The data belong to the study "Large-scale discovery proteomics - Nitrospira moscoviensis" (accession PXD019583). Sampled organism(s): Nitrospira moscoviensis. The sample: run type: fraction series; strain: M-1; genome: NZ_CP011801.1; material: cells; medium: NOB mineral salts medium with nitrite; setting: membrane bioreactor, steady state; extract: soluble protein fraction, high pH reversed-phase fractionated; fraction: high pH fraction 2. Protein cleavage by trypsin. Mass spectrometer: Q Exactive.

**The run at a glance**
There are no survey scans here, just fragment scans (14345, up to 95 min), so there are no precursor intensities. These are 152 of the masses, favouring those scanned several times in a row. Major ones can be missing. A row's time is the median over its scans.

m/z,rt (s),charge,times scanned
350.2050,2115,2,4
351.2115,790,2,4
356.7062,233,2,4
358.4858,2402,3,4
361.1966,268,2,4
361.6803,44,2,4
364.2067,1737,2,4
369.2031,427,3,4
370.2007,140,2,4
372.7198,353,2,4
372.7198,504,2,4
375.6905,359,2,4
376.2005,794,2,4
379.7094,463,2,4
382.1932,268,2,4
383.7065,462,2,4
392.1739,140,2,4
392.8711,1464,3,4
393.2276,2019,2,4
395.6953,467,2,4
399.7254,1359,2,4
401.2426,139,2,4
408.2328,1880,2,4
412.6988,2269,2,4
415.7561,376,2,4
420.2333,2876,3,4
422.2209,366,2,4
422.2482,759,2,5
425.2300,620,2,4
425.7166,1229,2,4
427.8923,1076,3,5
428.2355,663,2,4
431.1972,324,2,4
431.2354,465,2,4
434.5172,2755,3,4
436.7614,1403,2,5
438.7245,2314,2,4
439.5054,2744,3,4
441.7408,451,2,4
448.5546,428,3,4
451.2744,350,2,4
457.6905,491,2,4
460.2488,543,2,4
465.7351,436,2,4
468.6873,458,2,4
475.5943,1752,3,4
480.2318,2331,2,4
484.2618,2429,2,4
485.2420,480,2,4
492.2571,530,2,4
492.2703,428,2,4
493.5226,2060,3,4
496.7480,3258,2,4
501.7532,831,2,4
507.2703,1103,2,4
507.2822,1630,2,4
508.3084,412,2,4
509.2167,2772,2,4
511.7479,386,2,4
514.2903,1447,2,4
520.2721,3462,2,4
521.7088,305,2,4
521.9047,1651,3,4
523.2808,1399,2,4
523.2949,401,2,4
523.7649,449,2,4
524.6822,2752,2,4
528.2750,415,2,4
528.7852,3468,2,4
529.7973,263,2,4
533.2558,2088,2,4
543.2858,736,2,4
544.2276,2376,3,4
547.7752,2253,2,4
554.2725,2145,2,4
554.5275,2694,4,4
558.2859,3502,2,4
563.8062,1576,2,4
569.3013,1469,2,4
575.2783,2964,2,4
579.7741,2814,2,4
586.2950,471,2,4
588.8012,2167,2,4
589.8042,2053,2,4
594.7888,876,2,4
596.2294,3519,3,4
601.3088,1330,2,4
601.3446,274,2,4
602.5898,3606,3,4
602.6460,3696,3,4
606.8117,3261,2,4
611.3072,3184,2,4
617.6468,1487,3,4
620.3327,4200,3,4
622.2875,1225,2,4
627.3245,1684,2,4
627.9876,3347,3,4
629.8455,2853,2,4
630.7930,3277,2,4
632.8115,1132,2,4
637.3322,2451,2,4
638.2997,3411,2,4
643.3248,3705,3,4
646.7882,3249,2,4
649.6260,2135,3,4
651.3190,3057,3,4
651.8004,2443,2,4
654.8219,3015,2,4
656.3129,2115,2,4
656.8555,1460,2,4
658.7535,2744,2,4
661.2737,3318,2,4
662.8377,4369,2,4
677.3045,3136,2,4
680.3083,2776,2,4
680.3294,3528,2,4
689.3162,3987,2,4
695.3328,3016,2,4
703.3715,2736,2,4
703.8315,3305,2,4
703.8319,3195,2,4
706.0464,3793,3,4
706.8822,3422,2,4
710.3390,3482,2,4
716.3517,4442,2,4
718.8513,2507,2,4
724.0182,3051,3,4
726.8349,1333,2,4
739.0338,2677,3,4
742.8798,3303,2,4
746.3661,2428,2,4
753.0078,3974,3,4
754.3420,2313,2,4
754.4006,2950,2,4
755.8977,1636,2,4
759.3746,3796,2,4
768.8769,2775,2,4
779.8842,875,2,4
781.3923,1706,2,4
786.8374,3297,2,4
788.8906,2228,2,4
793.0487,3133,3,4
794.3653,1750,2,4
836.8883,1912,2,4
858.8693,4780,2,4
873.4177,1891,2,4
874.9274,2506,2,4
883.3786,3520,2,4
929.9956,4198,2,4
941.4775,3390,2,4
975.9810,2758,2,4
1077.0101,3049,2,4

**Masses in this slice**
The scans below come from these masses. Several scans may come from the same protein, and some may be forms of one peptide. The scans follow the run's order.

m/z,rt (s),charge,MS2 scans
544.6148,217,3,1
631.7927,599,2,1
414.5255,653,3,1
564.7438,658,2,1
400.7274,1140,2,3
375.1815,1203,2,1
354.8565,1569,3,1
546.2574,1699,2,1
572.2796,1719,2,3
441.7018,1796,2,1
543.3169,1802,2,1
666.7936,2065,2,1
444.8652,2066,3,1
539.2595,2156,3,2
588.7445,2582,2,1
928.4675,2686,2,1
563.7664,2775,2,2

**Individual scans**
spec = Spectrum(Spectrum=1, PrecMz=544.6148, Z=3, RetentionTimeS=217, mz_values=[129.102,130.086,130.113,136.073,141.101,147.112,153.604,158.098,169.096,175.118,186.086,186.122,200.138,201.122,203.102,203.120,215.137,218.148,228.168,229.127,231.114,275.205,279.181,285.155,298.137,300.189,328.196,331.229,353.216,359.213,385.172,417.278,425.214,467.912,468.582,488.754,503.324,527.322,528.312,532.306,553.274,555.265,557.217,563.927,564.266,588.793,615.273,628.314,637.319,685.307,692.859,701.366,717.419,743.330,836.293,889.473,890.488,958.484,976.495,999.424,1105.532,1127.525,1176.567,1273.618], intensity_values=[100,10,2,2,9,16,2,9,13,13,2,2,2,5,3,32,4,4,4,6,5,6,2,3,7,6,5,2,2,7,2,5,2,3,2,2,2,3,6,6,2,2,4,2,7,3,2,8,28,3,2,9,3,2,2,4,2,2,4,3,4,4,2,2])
Peak identities: 129.102 = y1-H2O, 130.086 = y1-NH3, 147.112 = y1, 203.120 = a2, 231.114 = b2, 275.205 = y2, 298.137 = int. PAE, 359.213 = b3, 385.172 = int. PAES, 417.278 = y4, 425.214 = y13 3+, 467.912 = y14 3+, 488.754 = y10 2+, 532.306 = y5, 553.274 = y11 2+, 557.217 = int. PAESGD, 588.793 = y12 2+, 628.314 = y13-H2O 2+, 637.319 = y13 2+, 692.859 = y14-NH3 2+, 701.366 = y14 2+, 717.419 = y7, 889.473 = y9, 958.484 = y10-H2O, 976.495 = y10, 1105.532 = y11, 1176.567 = y12, 1273.618 = y13
Peptide matches:
1. MVKPAESGDGKDAAKK (very strong, 99%)
Source protein: ATP-dependent Clp protease proteolytic subunit (clpP, A0A0K2G6Z7)

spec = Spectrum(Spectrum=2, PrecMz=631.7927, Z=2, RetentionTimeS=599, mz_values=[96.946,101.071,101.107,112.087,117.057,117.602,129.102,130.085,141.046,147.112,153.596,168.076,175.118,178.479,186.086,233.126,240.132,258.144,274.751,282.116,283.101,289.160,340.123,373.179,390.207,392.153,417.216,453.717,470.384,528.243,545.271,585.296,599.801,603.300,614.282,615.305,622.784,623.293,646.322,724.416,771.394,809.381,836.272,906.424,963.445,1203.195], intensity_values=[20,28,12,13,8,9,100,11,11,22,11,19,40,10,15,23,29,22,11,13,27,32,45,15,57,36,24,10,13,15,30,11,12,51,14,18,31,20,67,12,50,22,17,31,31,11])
Peak identities: 101.071 = a1, 112.087 = Imm-R-NH3, 168.076 = b2-H2O, 175.118 = y1, 186.086 = b2, 282.116 = b3-H2O, 283.101 = b3-NH3, 289.160 = y3, 340.123 = b4-NH3, 417.216 = y4, 453.717 = y8 2+, 528.243 = y5-NH3, 545.271 = y5, 622.784 = p-H2O 2+, 646.322 = y6, 809.381 = y7, 906.424 = y8, 963.445 = y9
Peptide matches:
1. QGNGPYTQQGGR (very strong, 99%)
Source protein: SnoaL-like domain-containing protein (NITMOv2_1450, A0A0K2GBB4)

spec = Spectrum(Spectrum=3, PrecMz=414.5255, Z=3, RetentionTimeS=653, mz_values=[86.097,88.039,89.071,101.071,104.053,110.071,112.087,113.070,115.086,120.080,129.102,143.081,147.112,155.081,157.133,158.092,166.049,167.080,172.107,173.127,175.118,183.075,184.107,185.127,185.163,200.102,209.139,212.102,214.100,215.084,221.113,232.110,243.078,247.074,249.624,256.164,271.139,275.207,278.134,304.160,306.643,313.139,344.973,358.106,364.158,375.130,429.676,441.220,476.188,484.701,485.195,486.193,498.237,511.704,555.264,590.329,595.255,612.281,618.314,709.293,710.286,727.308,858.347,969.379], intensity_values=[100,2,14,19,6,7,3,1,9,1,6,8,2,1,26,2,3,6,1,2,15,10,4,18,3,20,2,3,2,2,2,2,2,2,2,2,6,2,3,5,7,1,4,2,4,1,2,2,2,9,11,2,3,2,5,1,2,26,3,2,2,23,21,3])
Peak identities: 86.097 = Imm-L/I, 88.039 = Imm-D, 101.071 = Imm-Q, 104.053 = Imm-M, 110.071 = Imm-H, 112.087 = Imm-R-NH3, 115.086 = int. AA-CO, 143.081 = int. AA, 157.133 = a2, 158.092 = y1-NH3, 172.107 = int. AQ-CO, 175.118 = y1, 185.127 = b2, 200.102 = int. AQ, 221.113 = y3 2+, 247.074 = int. MD, 249.624 = y4 2+, 256.164 = b3, 271.139 = int. AAQ, 278.134 = y5 2+, 304.160 = y2, 306.643 = y6 2+, 364.158 = y7 2+, 375.130 = int. QMD, 429.676 = y8 2+, 441.220 = y3, 484.701 = y9-H2O 2+, 485.195 = y9-NH3 2+, 498.237 = y4, 555.264 = y5, 595.255 = y6-NH3, 612.281 = y6, 709.293 = y7-H2O, 710.286 = y7-NH3, 727.308 = y7, 858.347 = y8, 969.379 = y9-NH3
Peptide matches:
1. IAAQMDGGGHER (very strong, 99%)
Source protein: Cysteine desulfurase IscS (iscS, A0A0K2GIC1)

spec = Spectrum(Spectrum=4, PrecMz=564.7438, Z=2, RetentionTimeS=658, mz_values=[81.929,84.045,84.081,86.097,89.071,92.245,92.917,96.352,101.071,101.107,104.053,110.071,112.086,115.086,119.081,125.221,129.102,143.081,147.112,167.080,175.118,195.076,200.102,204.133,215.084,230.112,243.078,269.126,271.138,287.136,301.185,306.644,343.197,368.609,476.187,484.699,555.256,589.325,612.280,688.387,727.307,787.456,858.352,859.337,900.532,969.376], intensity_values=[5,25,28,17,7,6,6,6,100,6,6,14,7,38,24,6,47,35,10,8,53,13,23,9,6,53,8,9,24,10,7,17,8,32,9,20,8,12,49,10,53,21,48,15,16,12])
Against scan 3, the neutral mass is about 113.08 Da lighter. Shared peaks include scan 3's y1, y5, y6, y6 2+, y7 and y8. Moved by the same mass: scan 3's b3 to 143.081 (b2 here).
Peak identities: 84.045 = Imm-E-H2O, 101.071 = Imm-Q, 104.053 = Imm-M, 110.071 = Imm-H, 112.086 = Imm-R-NH3, 115.086 = a2, 143.081 = b2, 175.118 = y1, 200.102 = int. AQ, 269.126 = y5-H2O 2+, 271.138 = b3, 287.136 = y2-NH3, 306.644 = y6 2+, 484.699 = y9-H2O 2+, 555.256 = y5, 612.280 = y6, 727.307 = y7, 858.352 = y8, 969.376 = y9-NH3
Peptide matches:
1. AAQMDGGGHER (very strong, 99%)
Source protein: Cysteine desulfurase IscS (iscS, A0A0K2GIC1)

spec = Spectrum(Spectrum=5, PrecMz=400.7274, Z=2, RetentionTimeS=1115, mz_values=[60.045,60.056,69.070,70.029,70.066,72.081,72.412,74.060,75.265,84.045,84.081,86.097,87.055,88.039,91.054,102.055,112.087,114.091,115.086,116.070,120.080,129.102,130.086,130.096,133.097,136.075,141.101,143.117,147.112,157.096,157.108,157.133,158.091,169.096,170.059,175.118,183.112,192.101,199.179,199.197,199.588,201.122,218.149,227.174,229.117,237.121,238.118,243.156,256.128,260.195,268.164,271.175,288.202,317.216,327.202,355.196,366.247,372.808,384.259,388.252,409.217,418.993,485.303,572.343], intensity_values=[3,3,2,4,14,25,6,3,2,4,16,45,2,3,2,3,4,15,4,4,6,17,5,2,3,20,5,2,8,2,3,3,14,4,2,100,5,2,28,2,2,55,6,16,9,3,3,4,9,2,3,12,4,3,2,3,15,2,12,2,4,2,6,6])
Peak identities: 60.045 = Imm-S, 70.066 = Imm-P, 72.081 = Imm-V, 84.081 = Imm-K-NH3, 86.097 = Imm-L/I, 88.039 = a1, 129.102 = y1-H2O, 130.086 = y1-NH3, 147.112 = y1, 201.122 = a2, 218.149 = y2, 229.117 = b2, 238.118 = int. SPA-H2O, 243.156 = y5 2+, 256.128 = int. SPA, 268.164 = int. PAV, 317.216 = y3, 355.196 = int. SPAV, 388.252 = y4, 485.303 = y5
Peptide matches:
1. DLSPAVAK (very strong, 99%)
Source protein: Putative octaheme cytochrome c (NITMOv2_1281, A0A0K2GA08)

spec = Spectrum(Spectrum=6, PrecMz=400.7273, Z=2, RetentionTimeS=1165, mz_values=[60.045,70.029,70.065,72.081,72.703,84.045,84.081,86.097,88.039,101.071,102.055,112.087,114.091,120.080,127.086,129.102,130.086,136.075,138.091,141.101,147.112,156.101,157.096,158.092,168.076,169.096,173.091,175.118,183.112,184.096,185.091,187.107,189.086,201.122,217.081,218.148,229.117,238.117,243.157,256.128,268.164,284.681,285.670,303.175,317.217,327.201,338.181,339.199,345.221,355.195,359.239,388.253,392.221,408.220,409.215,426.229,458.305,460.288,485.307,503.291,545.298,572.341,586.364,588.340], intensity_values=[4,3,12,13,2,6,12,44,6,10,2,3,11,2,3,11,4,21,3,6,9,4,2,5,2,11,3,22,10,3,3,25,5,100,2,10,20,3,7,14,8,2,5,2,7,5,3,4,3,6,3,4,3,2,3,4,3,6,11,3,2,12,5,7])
Same precursor as scan 5. The peaks in common include that scan's b2, y1, y2, y3, y4, y5 and y5 2+.
Peak identities: 60.045 = Imm-S, 70.065 = Imm-P, 72.081 = Imm-V, 84.081 = Imm-K-NH3, 86.097 = Imm-L/I, 88.039 = a1, 129.102 = y1-H2O, 130.086 = y1-NH3, 141.101 = int. PA-CO, 147.112 = y1, 157.096 = int. SP-CO, 169.096 = int. PA, 185.091 = int. SP, 201.122 = a2, 218.148 = y2, 229.117 = b2, 238.117 = int. SPA-H2O, 243.157 = y5 2+, 256.128 = int. SPA, 268.164 = int. PAV, 317.217 = y3, 339.199 = int. PAVA, 355.195 = int. SPAV, 388.253 = y4, 485.307 = y5, 572.341 = y6
Peptide matches:
1. DLSPAVAK (very strong, 99%)
Source protein: Putative octaheme cytochrome c (NITMOv2_1281, A0A0K2GA08)

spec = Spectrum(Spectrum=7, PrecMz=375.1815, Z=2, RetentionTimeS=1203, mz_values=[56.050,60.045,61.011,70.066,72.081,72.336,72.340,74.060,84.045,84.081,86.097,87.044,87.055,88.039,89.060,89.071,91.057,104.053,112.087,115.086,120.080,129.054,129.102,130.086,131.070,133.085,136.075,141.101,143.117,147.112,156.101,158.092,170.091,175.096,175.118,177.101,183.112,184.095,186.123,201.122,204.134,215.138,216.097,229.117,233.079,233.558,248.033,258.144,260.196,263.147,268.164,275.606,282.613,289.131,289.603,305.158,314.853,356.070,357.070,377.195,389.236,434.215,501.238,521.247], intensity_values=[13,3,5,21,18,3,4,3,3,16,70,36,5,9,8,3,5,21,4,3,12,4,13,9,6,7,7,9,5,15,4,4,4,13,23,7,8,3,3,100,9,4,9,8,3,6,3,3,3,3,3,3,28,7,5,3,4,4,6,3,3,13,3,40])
Peak identities: 60.045 = Imm-S, 86.097 = Imm-L/I, 88.039 = a1, 104.053 = Imm-M, 112.087 = Imm-R-NH3, 158.092 = y1-NH3, 175.118 = y1, 201.122 = a2, 216.097 = int. SGA, 229.117 = b2, 258.144 = int. LSG, 289.131 = y2-NH3, 377.195 = y3, 434.215 = y4, 521.247 = y5
Peptide matches:
1. DLSGAMR (strong, 95%)
Source protein: J domain-containing protein (NITMOv2_2097, A0A0K2GCD5)

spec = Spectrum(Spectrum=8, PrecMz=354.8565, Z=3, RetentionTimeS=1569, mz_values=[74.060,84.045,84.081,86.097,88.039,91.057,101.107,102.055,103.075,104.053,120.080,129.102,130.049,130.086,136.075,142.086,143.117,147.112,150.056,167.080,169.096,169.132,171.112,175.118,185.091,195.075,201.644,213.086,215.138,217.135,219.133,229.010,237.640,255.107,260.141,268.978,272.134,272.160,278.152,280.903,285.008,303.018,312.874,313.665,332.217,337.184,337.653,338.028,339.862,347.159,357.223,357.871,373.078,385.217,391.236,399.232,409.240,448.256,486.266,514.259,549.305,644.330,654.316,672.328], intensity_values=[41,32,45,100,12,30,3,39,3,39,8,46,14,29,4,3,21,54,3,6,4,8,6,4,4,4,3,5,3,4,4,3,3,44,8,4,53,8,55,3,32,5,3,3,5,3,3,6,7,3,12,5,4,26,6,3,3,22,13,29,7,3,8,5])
Peak identities: 74.060 = y1 2+, 84.045 = Imm-E-H2O, 84.081 = Imm-K-NH3, 86.097 = Imm-L/I, 88.039 = a1, 101.107 = Imm-K, 102.055 = Imm-E, 104.053 = Imm-M, 129.102 = y1-H2O, 130.086 = y1-NH3, 143.117 = int. GI-CO, 147.112 = y1, 171.112 = int. GI, 255.107 = b2-NH3, 260.141 = y2-H2O, 272.134 = b2, 272.160 = int. TGI, 278.152 = y2, 357.223 = a3, 385.217 = b3, 391.236 = y3, 399.232 = int. RLE, 448.256 = y4, 486.266 = a4, 514.259 = b4, 549.305 = y5, 644.330 = a6, 654.316 = b6-H2O, 672.328 = b6
Peptide matches:
1. DRLETGIMK (very strong, 99%)
Source protein: Cysteine desulfurase IscS (iscS, A0A0K2GIC1)

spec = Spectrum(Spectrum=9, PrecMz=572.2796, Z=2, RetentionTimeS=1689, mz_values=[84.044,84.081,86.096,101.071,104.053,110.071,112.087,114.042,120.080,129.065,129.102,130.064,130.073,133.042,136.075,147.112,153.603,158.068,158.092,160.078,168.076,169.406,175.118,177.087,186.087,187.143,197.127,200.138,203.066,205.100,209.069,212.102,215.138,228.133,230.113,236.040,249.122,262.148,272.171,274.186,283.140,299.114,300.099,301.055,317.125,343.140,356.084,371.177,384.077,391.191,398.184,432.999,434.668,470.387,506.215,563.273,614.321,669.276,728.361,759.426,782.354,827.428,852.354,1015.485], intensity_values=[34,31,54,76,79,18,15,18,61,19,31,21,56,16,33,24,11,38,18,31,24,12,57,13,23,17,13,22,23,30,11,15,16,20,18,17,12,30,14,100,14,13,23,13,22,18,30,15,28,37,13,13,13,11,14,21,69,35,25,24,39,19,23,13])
Peak identities: 84.044 = Imm-Q-NH3, 101.071 = a1, 104.053 = Imm-M, 112.087 = Imm-R-NH3, 158.092 = a2, 168.076 = b2-H2O, 175.118 = y1, 186.087 = b2, 274.186 = y2, 299.114 = b3-H2O, 300.099 = b3-NH3, 317.125 = b3, 398.184 = b4-H2O, 563.273 = p-H2O 2+, 614.321 = y5, 728.361 = y6, 827.428 = y7, 852.354 = b8-H2O, 1015.485 = y9
Peptide matches:
1. QGMVNPQDVR (very strong, 99%)
Source protein: Cysteine desulfurase IscS (iscS, A0A0K2GIC1)

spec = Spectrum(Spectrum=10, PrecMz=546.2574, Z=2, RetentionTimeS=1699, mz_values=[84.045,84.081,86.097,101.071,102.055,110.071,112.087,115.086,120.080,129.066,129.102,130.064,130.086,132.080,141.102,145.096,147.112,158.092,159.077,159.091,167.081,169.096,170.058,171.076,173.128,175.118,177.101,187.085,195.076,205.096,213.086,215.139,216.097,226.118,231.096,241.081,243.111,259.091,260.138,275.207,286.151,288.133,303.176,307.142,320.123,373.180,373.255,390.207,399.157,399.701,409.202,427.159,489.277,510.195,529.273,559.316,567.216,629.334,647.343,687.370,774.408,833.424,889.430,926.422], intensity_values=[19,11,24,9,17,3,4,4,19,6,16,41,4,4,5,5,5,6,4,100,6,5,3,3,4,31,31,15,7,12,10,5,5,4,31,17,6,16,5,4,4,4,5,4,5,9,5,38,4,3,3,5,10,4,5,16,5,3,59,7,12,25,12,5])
Peak identities: 84.045 = Imm-E-H2O, 101.071 = Imm-Q, 102.055 = a1, 112.087 = Imm-R-NH3, 158.092 = y1-NH3, 159.077 = int. TG, 159.091 = Imm-W, 175.118 = y1, 216.097 = int. SQ, 231.096 = a2, 241.081 = b2-H2O, 259.091 = b2, 260.138 = int. WT-CO, 286.151 = y2-NH3, 288.133 = int. WT, 303.176 = y2, 373.180 = y3-NH3, 390.207 = y3, 427.159 = b3-H2O, 489.277 = y4, 529.273 = y5-NH3, 629.334 = y6-H2O, 647.343 = y6, 833.424 = y7
Peptide matches:
1. EEWTGVSQR (very strong, 99%)
Source protein: Endonuclease III (nth, A0A0K2GC23)

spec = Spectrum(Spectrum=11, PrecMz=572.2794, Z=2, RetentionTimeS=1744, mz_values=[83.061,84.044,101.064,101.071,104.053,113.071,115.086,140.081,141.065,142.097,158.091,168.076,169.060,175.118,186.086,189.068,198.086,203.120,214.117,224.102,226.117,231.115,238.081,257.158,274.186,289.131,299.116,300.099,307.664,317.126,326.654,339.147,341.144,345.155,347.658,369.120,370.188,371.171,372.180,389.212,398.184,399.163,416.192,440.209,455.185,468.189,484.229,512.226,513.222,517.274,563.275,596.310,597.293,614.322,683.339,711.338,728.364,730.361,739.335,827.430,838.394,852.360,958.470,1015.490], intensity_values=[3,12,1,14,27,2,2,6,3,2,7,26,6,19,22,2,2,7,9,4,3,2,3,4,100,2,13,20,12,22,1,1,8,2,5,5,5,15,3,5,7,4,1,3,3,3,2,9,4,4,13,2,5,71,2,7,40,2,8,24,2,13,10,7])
The same precursor as scan 9. The peaks in common include that scan's b2, b3, y1, y2, y5, y6, y7 and y9.
Peak identities: 84.044 = Imm-Q-NH3, 101.071 = a1, 104.053 = Imm-M, 158.091 = a2, 168.076 = b2-H2O, 169.060 = b2-NH3, 175.118 = y1, 186.086 = b2, 189.068 = int. GM, 203.120 = int. MV-CO, 214.117 = int. VN, 226.117 = int. PQ, 231.115 = int. MV, 257.158 = y2-NH3, 274.186 = y2, 289.131 = a3, 299.116 = b3-H2O, 300.099 = b3-NH3, 307.664 = y5 2+, 317.126 = b3, 341.144 = int. PQD, 345.155 = int. MVN, 389.212 = y3, 398.184 = b4-H2O, 399.163 = b4-NH3, 416.192 = b4, 440.209 = int. PQDV, 455.185 = int. NPQD, 512.226 = b5-H2O, 517.274 = y4, 563.275 = p-H2O 2+, 596.310 = y5-H2O, 597.293 = y5-NH3, 614.322 = y5, 711.338 = y6-NH3, 728.364 = y6, 827.430 = y7, 852.360 = b8-H2O, 958.470 = y8, 1015.490 = y9
Peptide matches:
1. QGMVNPQDVR (very strong, 99%)
Source protein: Cysteine desulfurase IscS (iscS, A0A0K2GIC1)

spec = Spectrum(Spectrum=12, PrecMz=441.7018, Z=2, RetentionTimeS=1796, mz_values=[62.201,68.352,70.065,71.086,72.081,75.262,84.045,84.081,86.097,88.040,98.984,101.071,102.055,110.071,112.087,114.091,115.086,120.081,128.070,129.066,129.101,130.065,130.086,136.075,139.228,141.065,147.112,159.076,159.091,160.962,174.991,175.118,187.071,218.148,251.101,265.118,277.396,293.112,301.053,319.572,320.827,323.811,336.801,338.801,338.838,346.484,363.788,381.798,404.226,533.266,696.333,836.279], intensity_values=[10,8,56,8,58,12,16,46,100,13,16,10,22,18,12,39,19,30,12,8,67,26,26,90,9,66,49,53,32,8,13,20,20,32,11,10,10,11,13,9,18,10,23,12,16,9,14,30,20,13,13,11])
Peak identities: 84.045 = Imm-E-H2O, 84.081 = Imm-K-NH3, 88.040 = Imm-D, 102.055 = Imm-E, 129.101 = y1-H2O, 130.086 = y1-NH3, 136.075 = Imm-Y, 147.112 = y1, 159.076 = a2, 159.091 = Imm-W, 187.071 = b2, 218.148 = y2, 404.226 = y3, 533.266 = y4, 696.333 = y5
Peptide matches:
1. ADYEWAK (very strong, 99%)
Source protein: 7-carboxy-7-deazaguanine synthase (queE, A0A0K2G6P4)

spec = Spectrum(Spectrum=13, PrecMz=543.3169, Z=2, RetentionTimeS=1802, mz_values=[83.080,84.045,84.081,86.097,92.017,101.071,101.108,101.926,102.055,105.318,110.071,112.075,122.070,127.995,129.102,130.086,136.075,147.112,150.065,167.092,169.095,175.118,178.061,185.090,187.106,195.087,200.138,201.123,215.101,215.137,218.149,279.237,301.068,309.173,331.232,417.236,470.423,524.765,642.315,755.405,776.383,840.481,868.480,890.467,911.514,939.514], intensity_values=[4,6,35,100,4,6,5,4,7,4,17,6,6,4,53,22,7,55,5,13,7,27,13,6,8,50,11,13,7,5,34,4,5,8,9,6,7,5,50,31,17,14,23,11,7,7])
Peak identities: 84.045 = Imm-E-H2O, 84.081 = Imm-K-NH3, 86.097 = Imm-L/I, 101.108 = Imm-K, 102.055 = a1, 129.102 = y1-H2O, 130.086 = y1-NH3, 147.112 = y1, 200.138 = y2-H2O, 201.123 = y2-NH3, 218.149 = y2, 331.232 = y3, 642.315 = b5, 755.405 = b6, 868.480 = b7, 939.514 = b8
Peptide matches:
1. ERLNEILAK (very strong, 98%)
Source protein: ATP-dependent Clp protease proteolytic subunit (clpP, A0A0K2G6Z7)

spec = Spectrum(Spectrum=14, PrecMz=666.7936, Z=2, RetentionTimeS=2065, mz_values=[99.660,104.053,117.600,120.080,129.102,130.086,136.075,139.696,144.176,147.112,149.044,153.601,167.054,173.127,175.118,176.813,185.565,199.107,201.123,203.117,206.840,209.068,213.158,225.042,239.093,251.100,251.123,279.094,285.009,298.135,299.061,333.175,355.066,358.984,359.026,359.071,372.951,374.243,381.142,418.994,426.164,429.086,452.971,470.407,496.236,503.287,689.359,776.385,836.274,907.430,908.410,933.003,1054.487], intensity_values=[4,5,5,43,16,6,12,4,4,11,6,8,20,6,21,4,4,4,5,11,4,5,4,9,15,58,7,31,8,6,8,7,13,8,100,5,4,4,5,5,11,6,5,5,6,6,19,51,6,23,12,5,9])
Peak identities: 104.053 = Imm-M, 120.080 = Imm-F, 136.075 = Imm-Y, 175.118 = y1, 251.100 = a2, 279.094 = b2, 374.243 = y3, 426.164 = b3, 503.287 = y4, 689.359 = y6, 776.385 = y7, 907.430 = y8, 1054.487 = y9
Peptide matches:
1. DYFMSGEEAKR (very strong, 99%)
Source protein: ATP-dependent Clp protease proteolytic subunit (clpP, A0A0K2G6Z7)

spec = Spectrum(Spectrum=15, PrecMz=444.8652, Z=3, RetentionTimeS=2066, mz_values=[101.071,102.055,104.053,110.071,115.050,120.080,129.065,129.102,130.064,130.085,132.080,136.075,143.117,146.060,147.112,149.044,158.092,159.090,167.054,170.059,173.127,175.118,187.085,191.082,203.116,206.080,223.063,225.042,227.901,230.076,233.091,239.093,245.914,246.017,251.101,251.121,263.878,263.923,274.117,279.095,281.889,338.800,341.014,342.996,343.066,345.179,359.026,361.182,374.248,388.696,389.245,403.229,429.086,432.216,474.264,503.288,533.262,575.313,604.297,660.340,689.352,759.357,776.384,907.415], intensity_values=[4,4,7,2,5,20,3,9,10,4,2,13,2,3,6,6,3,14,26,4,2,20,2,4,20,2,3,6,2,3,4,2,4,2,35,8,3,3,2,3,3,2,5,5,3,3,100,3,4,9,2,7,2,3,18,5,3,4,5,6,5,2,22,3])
The same neutral mass as scan 14, at another charge and at about the same time. The peaks in common include that scan's b2, y1, y3, y4, y6, y7 and y8.
Peak identities: 102.055 = Imm-E, 104.053 = Imm-M, 120.080 = Imm-F, 136.075 = Imm-Y, 158.092 = y1-NH3, 175.118 = y1, 251.101 = a2, 279.095 = b2, 345.179 = y6 2+, 374.248 = y3, 388.696 = y7 2+, 503.288 = y4, 689.352 = y6, 759.357 = y7-NH3, 776.384 = y7, 907.415 = y8
Peptide matches:
1. DYFMSGEEAKR (very strong, 99%)
Source protein: ATP-dependent Clp protease proteolytic subunit (clpP, A0A0K2G6Z7)
Looks chimeric with: GGDWALDR (2+), giving 115.050 = b2, 230.076 = b3, 403.229 = y3, 474.264 = y4, 660.340 = y5

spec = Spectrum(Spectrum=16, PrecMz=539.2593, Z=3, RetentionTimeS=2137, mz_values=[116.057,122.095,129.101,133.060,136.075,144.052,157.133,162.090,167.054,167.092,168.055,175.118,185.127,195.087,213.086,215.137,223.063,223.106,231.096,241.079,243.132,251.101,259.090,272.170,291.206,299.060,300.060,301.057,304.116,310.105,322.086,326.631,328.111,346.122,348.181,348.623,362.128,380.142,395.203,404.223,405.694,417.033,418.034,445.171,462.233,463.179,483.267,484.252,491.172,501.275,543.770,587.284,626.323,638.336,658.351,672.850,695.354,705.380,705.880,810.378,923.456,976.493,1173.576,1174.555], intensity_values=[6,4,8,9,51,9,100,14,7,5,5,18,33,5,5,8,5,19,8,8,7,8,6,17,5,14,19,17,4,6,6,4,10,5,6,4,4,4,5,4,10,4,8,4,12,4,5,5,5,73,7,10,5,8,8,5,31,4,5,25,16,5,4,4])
Peak identities: 136.075 = Imm-Y, 157.133 = a2, 167.092 = int. GH-CO, 175.118 = y1, 185.127 = b2, 195.087 = int. GH, 215.137 = int. LE-CO, 223.106 = int. SY-CO, 231.096 = int. EE-CO, 241.079 = int. EE-H2O, 243.132 = int. LE, 251.101 = int. SY, 259.090 = int. EE, 328.111 = int. EES-H2O, 346.122 = int. EES, 348.181 = y6 2+, 380.142 = int. ESY, 404.223 = y3, 405.694 = y7 2+, 462.233 = y8 2+, 483.267 = y4-H2O, 484.252 = y4-NH3, 501.275 = y4, 543.770 = y9 2+, 587.284 = y10 2+, 638.336 = y5, 695.354 = y6, 810.378 = y7, 923.456 = y8
Peptide matches:
1. ALEESYLN(+0.98)GHPTQR (very strong, 99%)
Source protein: Cysteine desulfurase IscS (iscS, A0A0K2GIC1)

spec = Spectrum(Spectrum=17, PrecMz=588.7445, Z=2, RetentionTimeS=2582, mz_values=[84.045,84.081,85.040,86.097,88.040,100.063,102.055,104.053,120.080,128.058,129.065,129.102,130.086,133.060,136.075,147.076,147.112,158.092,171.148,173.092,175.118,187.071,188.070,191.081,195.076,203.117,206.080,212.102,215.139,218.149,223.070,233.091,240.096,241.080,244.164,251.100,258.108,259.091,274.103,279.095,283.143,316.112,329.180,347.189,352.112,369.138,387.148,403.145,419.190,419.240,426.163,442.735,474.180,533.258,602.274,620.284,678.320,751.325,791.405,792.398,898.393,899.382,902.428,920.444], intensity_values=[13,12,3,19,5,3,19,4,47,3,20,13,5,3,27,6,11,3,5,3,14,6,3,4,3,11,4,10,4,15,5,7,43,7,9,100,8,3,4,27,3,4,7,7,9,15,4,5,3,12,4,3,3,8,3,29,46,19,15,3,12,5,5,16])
Relative to scan 14, this peptide measures about 156.10 Da lighter. Recurring here: that scan's b2 and b3. Moved by the same mass: scan 14's y3 to 218.149 (y2 here), y4 to 347.189 (y3 here), y6 to 533.258 (y5 here), y7 to 620.284 (y6 here), y8 to 751.325 (y7 here).
Peak identities: 84.045 = Imm-E-H2O, 84.081 = Imm-K-NH3, 88.040 = a1, 102.055 = Imm-E, 104.053 = Imm-M, 120.080 = Imm-F, 129.102 = y1-H2O, 130.086 = y1-NH3, 136.075 = Imm-Y, 147.112 = y1, 187.071 = int. GE, 218.149 = y2, 241.080 = int. EE-H2O, 251.100 = a2, 259.091 = int. EE, 274.103 = int. SGE, 279.095 = b2, 316.112 = int. GEE, 329.180 = y3-H2O, 347.189 = y3, 403.145 = int. SGEE, 426.163 = b3, 533.258 = y5, 602.274 = y6-H2O, 620.284 = y6, 751.325 = y7, 898.393 = y8
Peptide matches:
1. DYFMSGEEAK (very strong, 99%)
Source protein: ATP-dependent Clp protease proteolytic subunit (clpP, A0A0K2G6Z7)
Looks chimeric with: EQELGSDLMR (2+), giving 175.118 = y1, 258.108 = b2, 387.148 = b3, 419.240 = y3, 678.320 = y6, 791.405 = y7, 920.444 = y8

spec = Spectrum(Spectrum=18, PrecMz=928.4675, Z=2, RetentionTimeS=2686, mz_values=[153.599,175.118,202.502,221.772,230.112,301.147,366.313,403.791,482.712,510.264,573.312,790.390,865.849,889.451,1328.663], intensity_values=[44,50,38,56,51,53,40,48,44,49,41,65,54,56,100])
Peak identities: 230.112 = b2, 301.147 = b3, 510.264 = b5-H2O, 790.390 = y7, 889.451 = y8, 1328.663 = y13
Peptide matches:
1. QTAVQPDGAVVTEEANVK (strong, 90%)
Source protein: Uncharacterized protein (NITMOv2_2902, A0A0K2GEC9)

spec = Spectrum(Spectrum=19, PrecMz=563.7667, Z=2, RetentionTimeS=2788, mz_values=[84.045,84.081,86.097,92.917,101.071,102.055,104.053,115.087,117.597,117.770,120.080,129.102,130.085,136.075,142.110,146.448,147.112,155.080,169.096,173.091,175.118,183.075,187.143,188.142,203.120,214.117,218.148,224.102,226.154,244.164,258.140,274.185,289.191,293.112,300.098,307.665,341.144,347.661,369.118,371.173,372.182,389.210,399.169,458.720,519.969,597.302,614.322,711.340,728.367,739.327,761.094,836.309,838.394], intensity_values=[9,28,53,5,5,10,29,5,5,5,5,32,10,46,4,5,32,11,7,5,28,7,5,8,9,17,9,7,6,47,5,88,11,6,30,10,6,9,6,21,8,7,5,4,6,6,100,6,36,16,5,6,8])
Against scan 11, the neutral mass is about 17.03 Da lighter. The peaks in common include that scan's y1, y2, y3, y5, y5 2+ and y6. Moved by the same mass: scan 11's b3 to 300.098, b4 to 399.169.
Peak identities: 84.045 = a1, 101.071 = Imm-Q, 104.053 = Imm-M, 175.118 = y1, 214.117 = int. VN, 274.185 = y2, 300.098 = b3, 307.665 = y5 2+, 341.144 = int. PQD, 371.173 = a4, 372.182 = y3-NH3, 389.210 = y3, 399.169 = b4, 597.302 = y5-NH3, 614.322 = y5, 711.340 = y6-NH3, 728.367 = y6, 836.309 = b8-NH3
Peptide matches:
1. (-17.03)-QGMVNPQDVR (very strong, 99%)
Source protein: Cysteine desulfurase IscS (iscS, A0A0K2GIC1)

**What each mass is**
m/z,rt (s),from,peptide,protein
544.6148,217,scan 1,MVKPAESGDGKDAAKK,clpP
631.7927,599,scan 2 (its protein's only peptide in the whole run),QGNGPYTQQGGR,SnoaL-like domain-containing protein (A0A0K2GBB4) (rests on one peptide)
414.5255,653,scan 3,IAAQMDGGGHER,iscS
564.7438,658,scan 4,AAQMDGGGHER,iscS
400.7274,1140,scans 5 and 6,DLSPAVAK,Putative octaheme cytochrome c (A0A0K2GA08)
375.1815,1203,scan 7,DLSGAMR,J domain-containing protein (A0A0K2GCD5)
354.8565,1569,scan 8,DRLETGIMK,iscS
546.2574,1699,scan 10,EEWTGVSQR,nth
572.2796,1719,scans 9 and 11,QGMVNPQDVR,iscS
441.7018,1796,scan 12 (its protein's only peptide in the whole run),ADYEWAK,queE (rests on one peptide)
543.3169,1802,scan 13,ERLNEILAK,clpP
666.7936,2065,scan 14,DYFMSGEEAKR,clpP
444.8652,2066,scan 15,DYFMSGEEAKR,clpP
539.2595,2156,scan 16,ALEESYLN(+0.98)GHPTQR,iscS
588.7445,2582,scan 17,DYFMSGEEAK,clpP
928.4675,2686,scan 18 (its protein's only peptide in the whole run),QTAVQPDGAVVTEEANVK,Uncharacterized protein (A0A0K2GEC9) (rests on one peptide)
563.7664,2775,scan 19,(-17.03)-QGMVNPQDVR,iscS

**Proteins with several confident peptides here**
- Scans 1, 13, 14, 15 and 17: 4 peptides of ATP-dependent Clp protease proteolytic subunit (clpP, A0A0K2G6Z7). These scans cover residues 147-155, 171-181 and 195-210 of its 210 residues.
- Scans 3, 4, 8, 9, 11, 16 and 19: 5 peptides of Cysteine desulfurase IscS (iscS, A0A0K2GIC1). These scans cover residues 128-137, 226-237 and 275-297 of its 405 residues.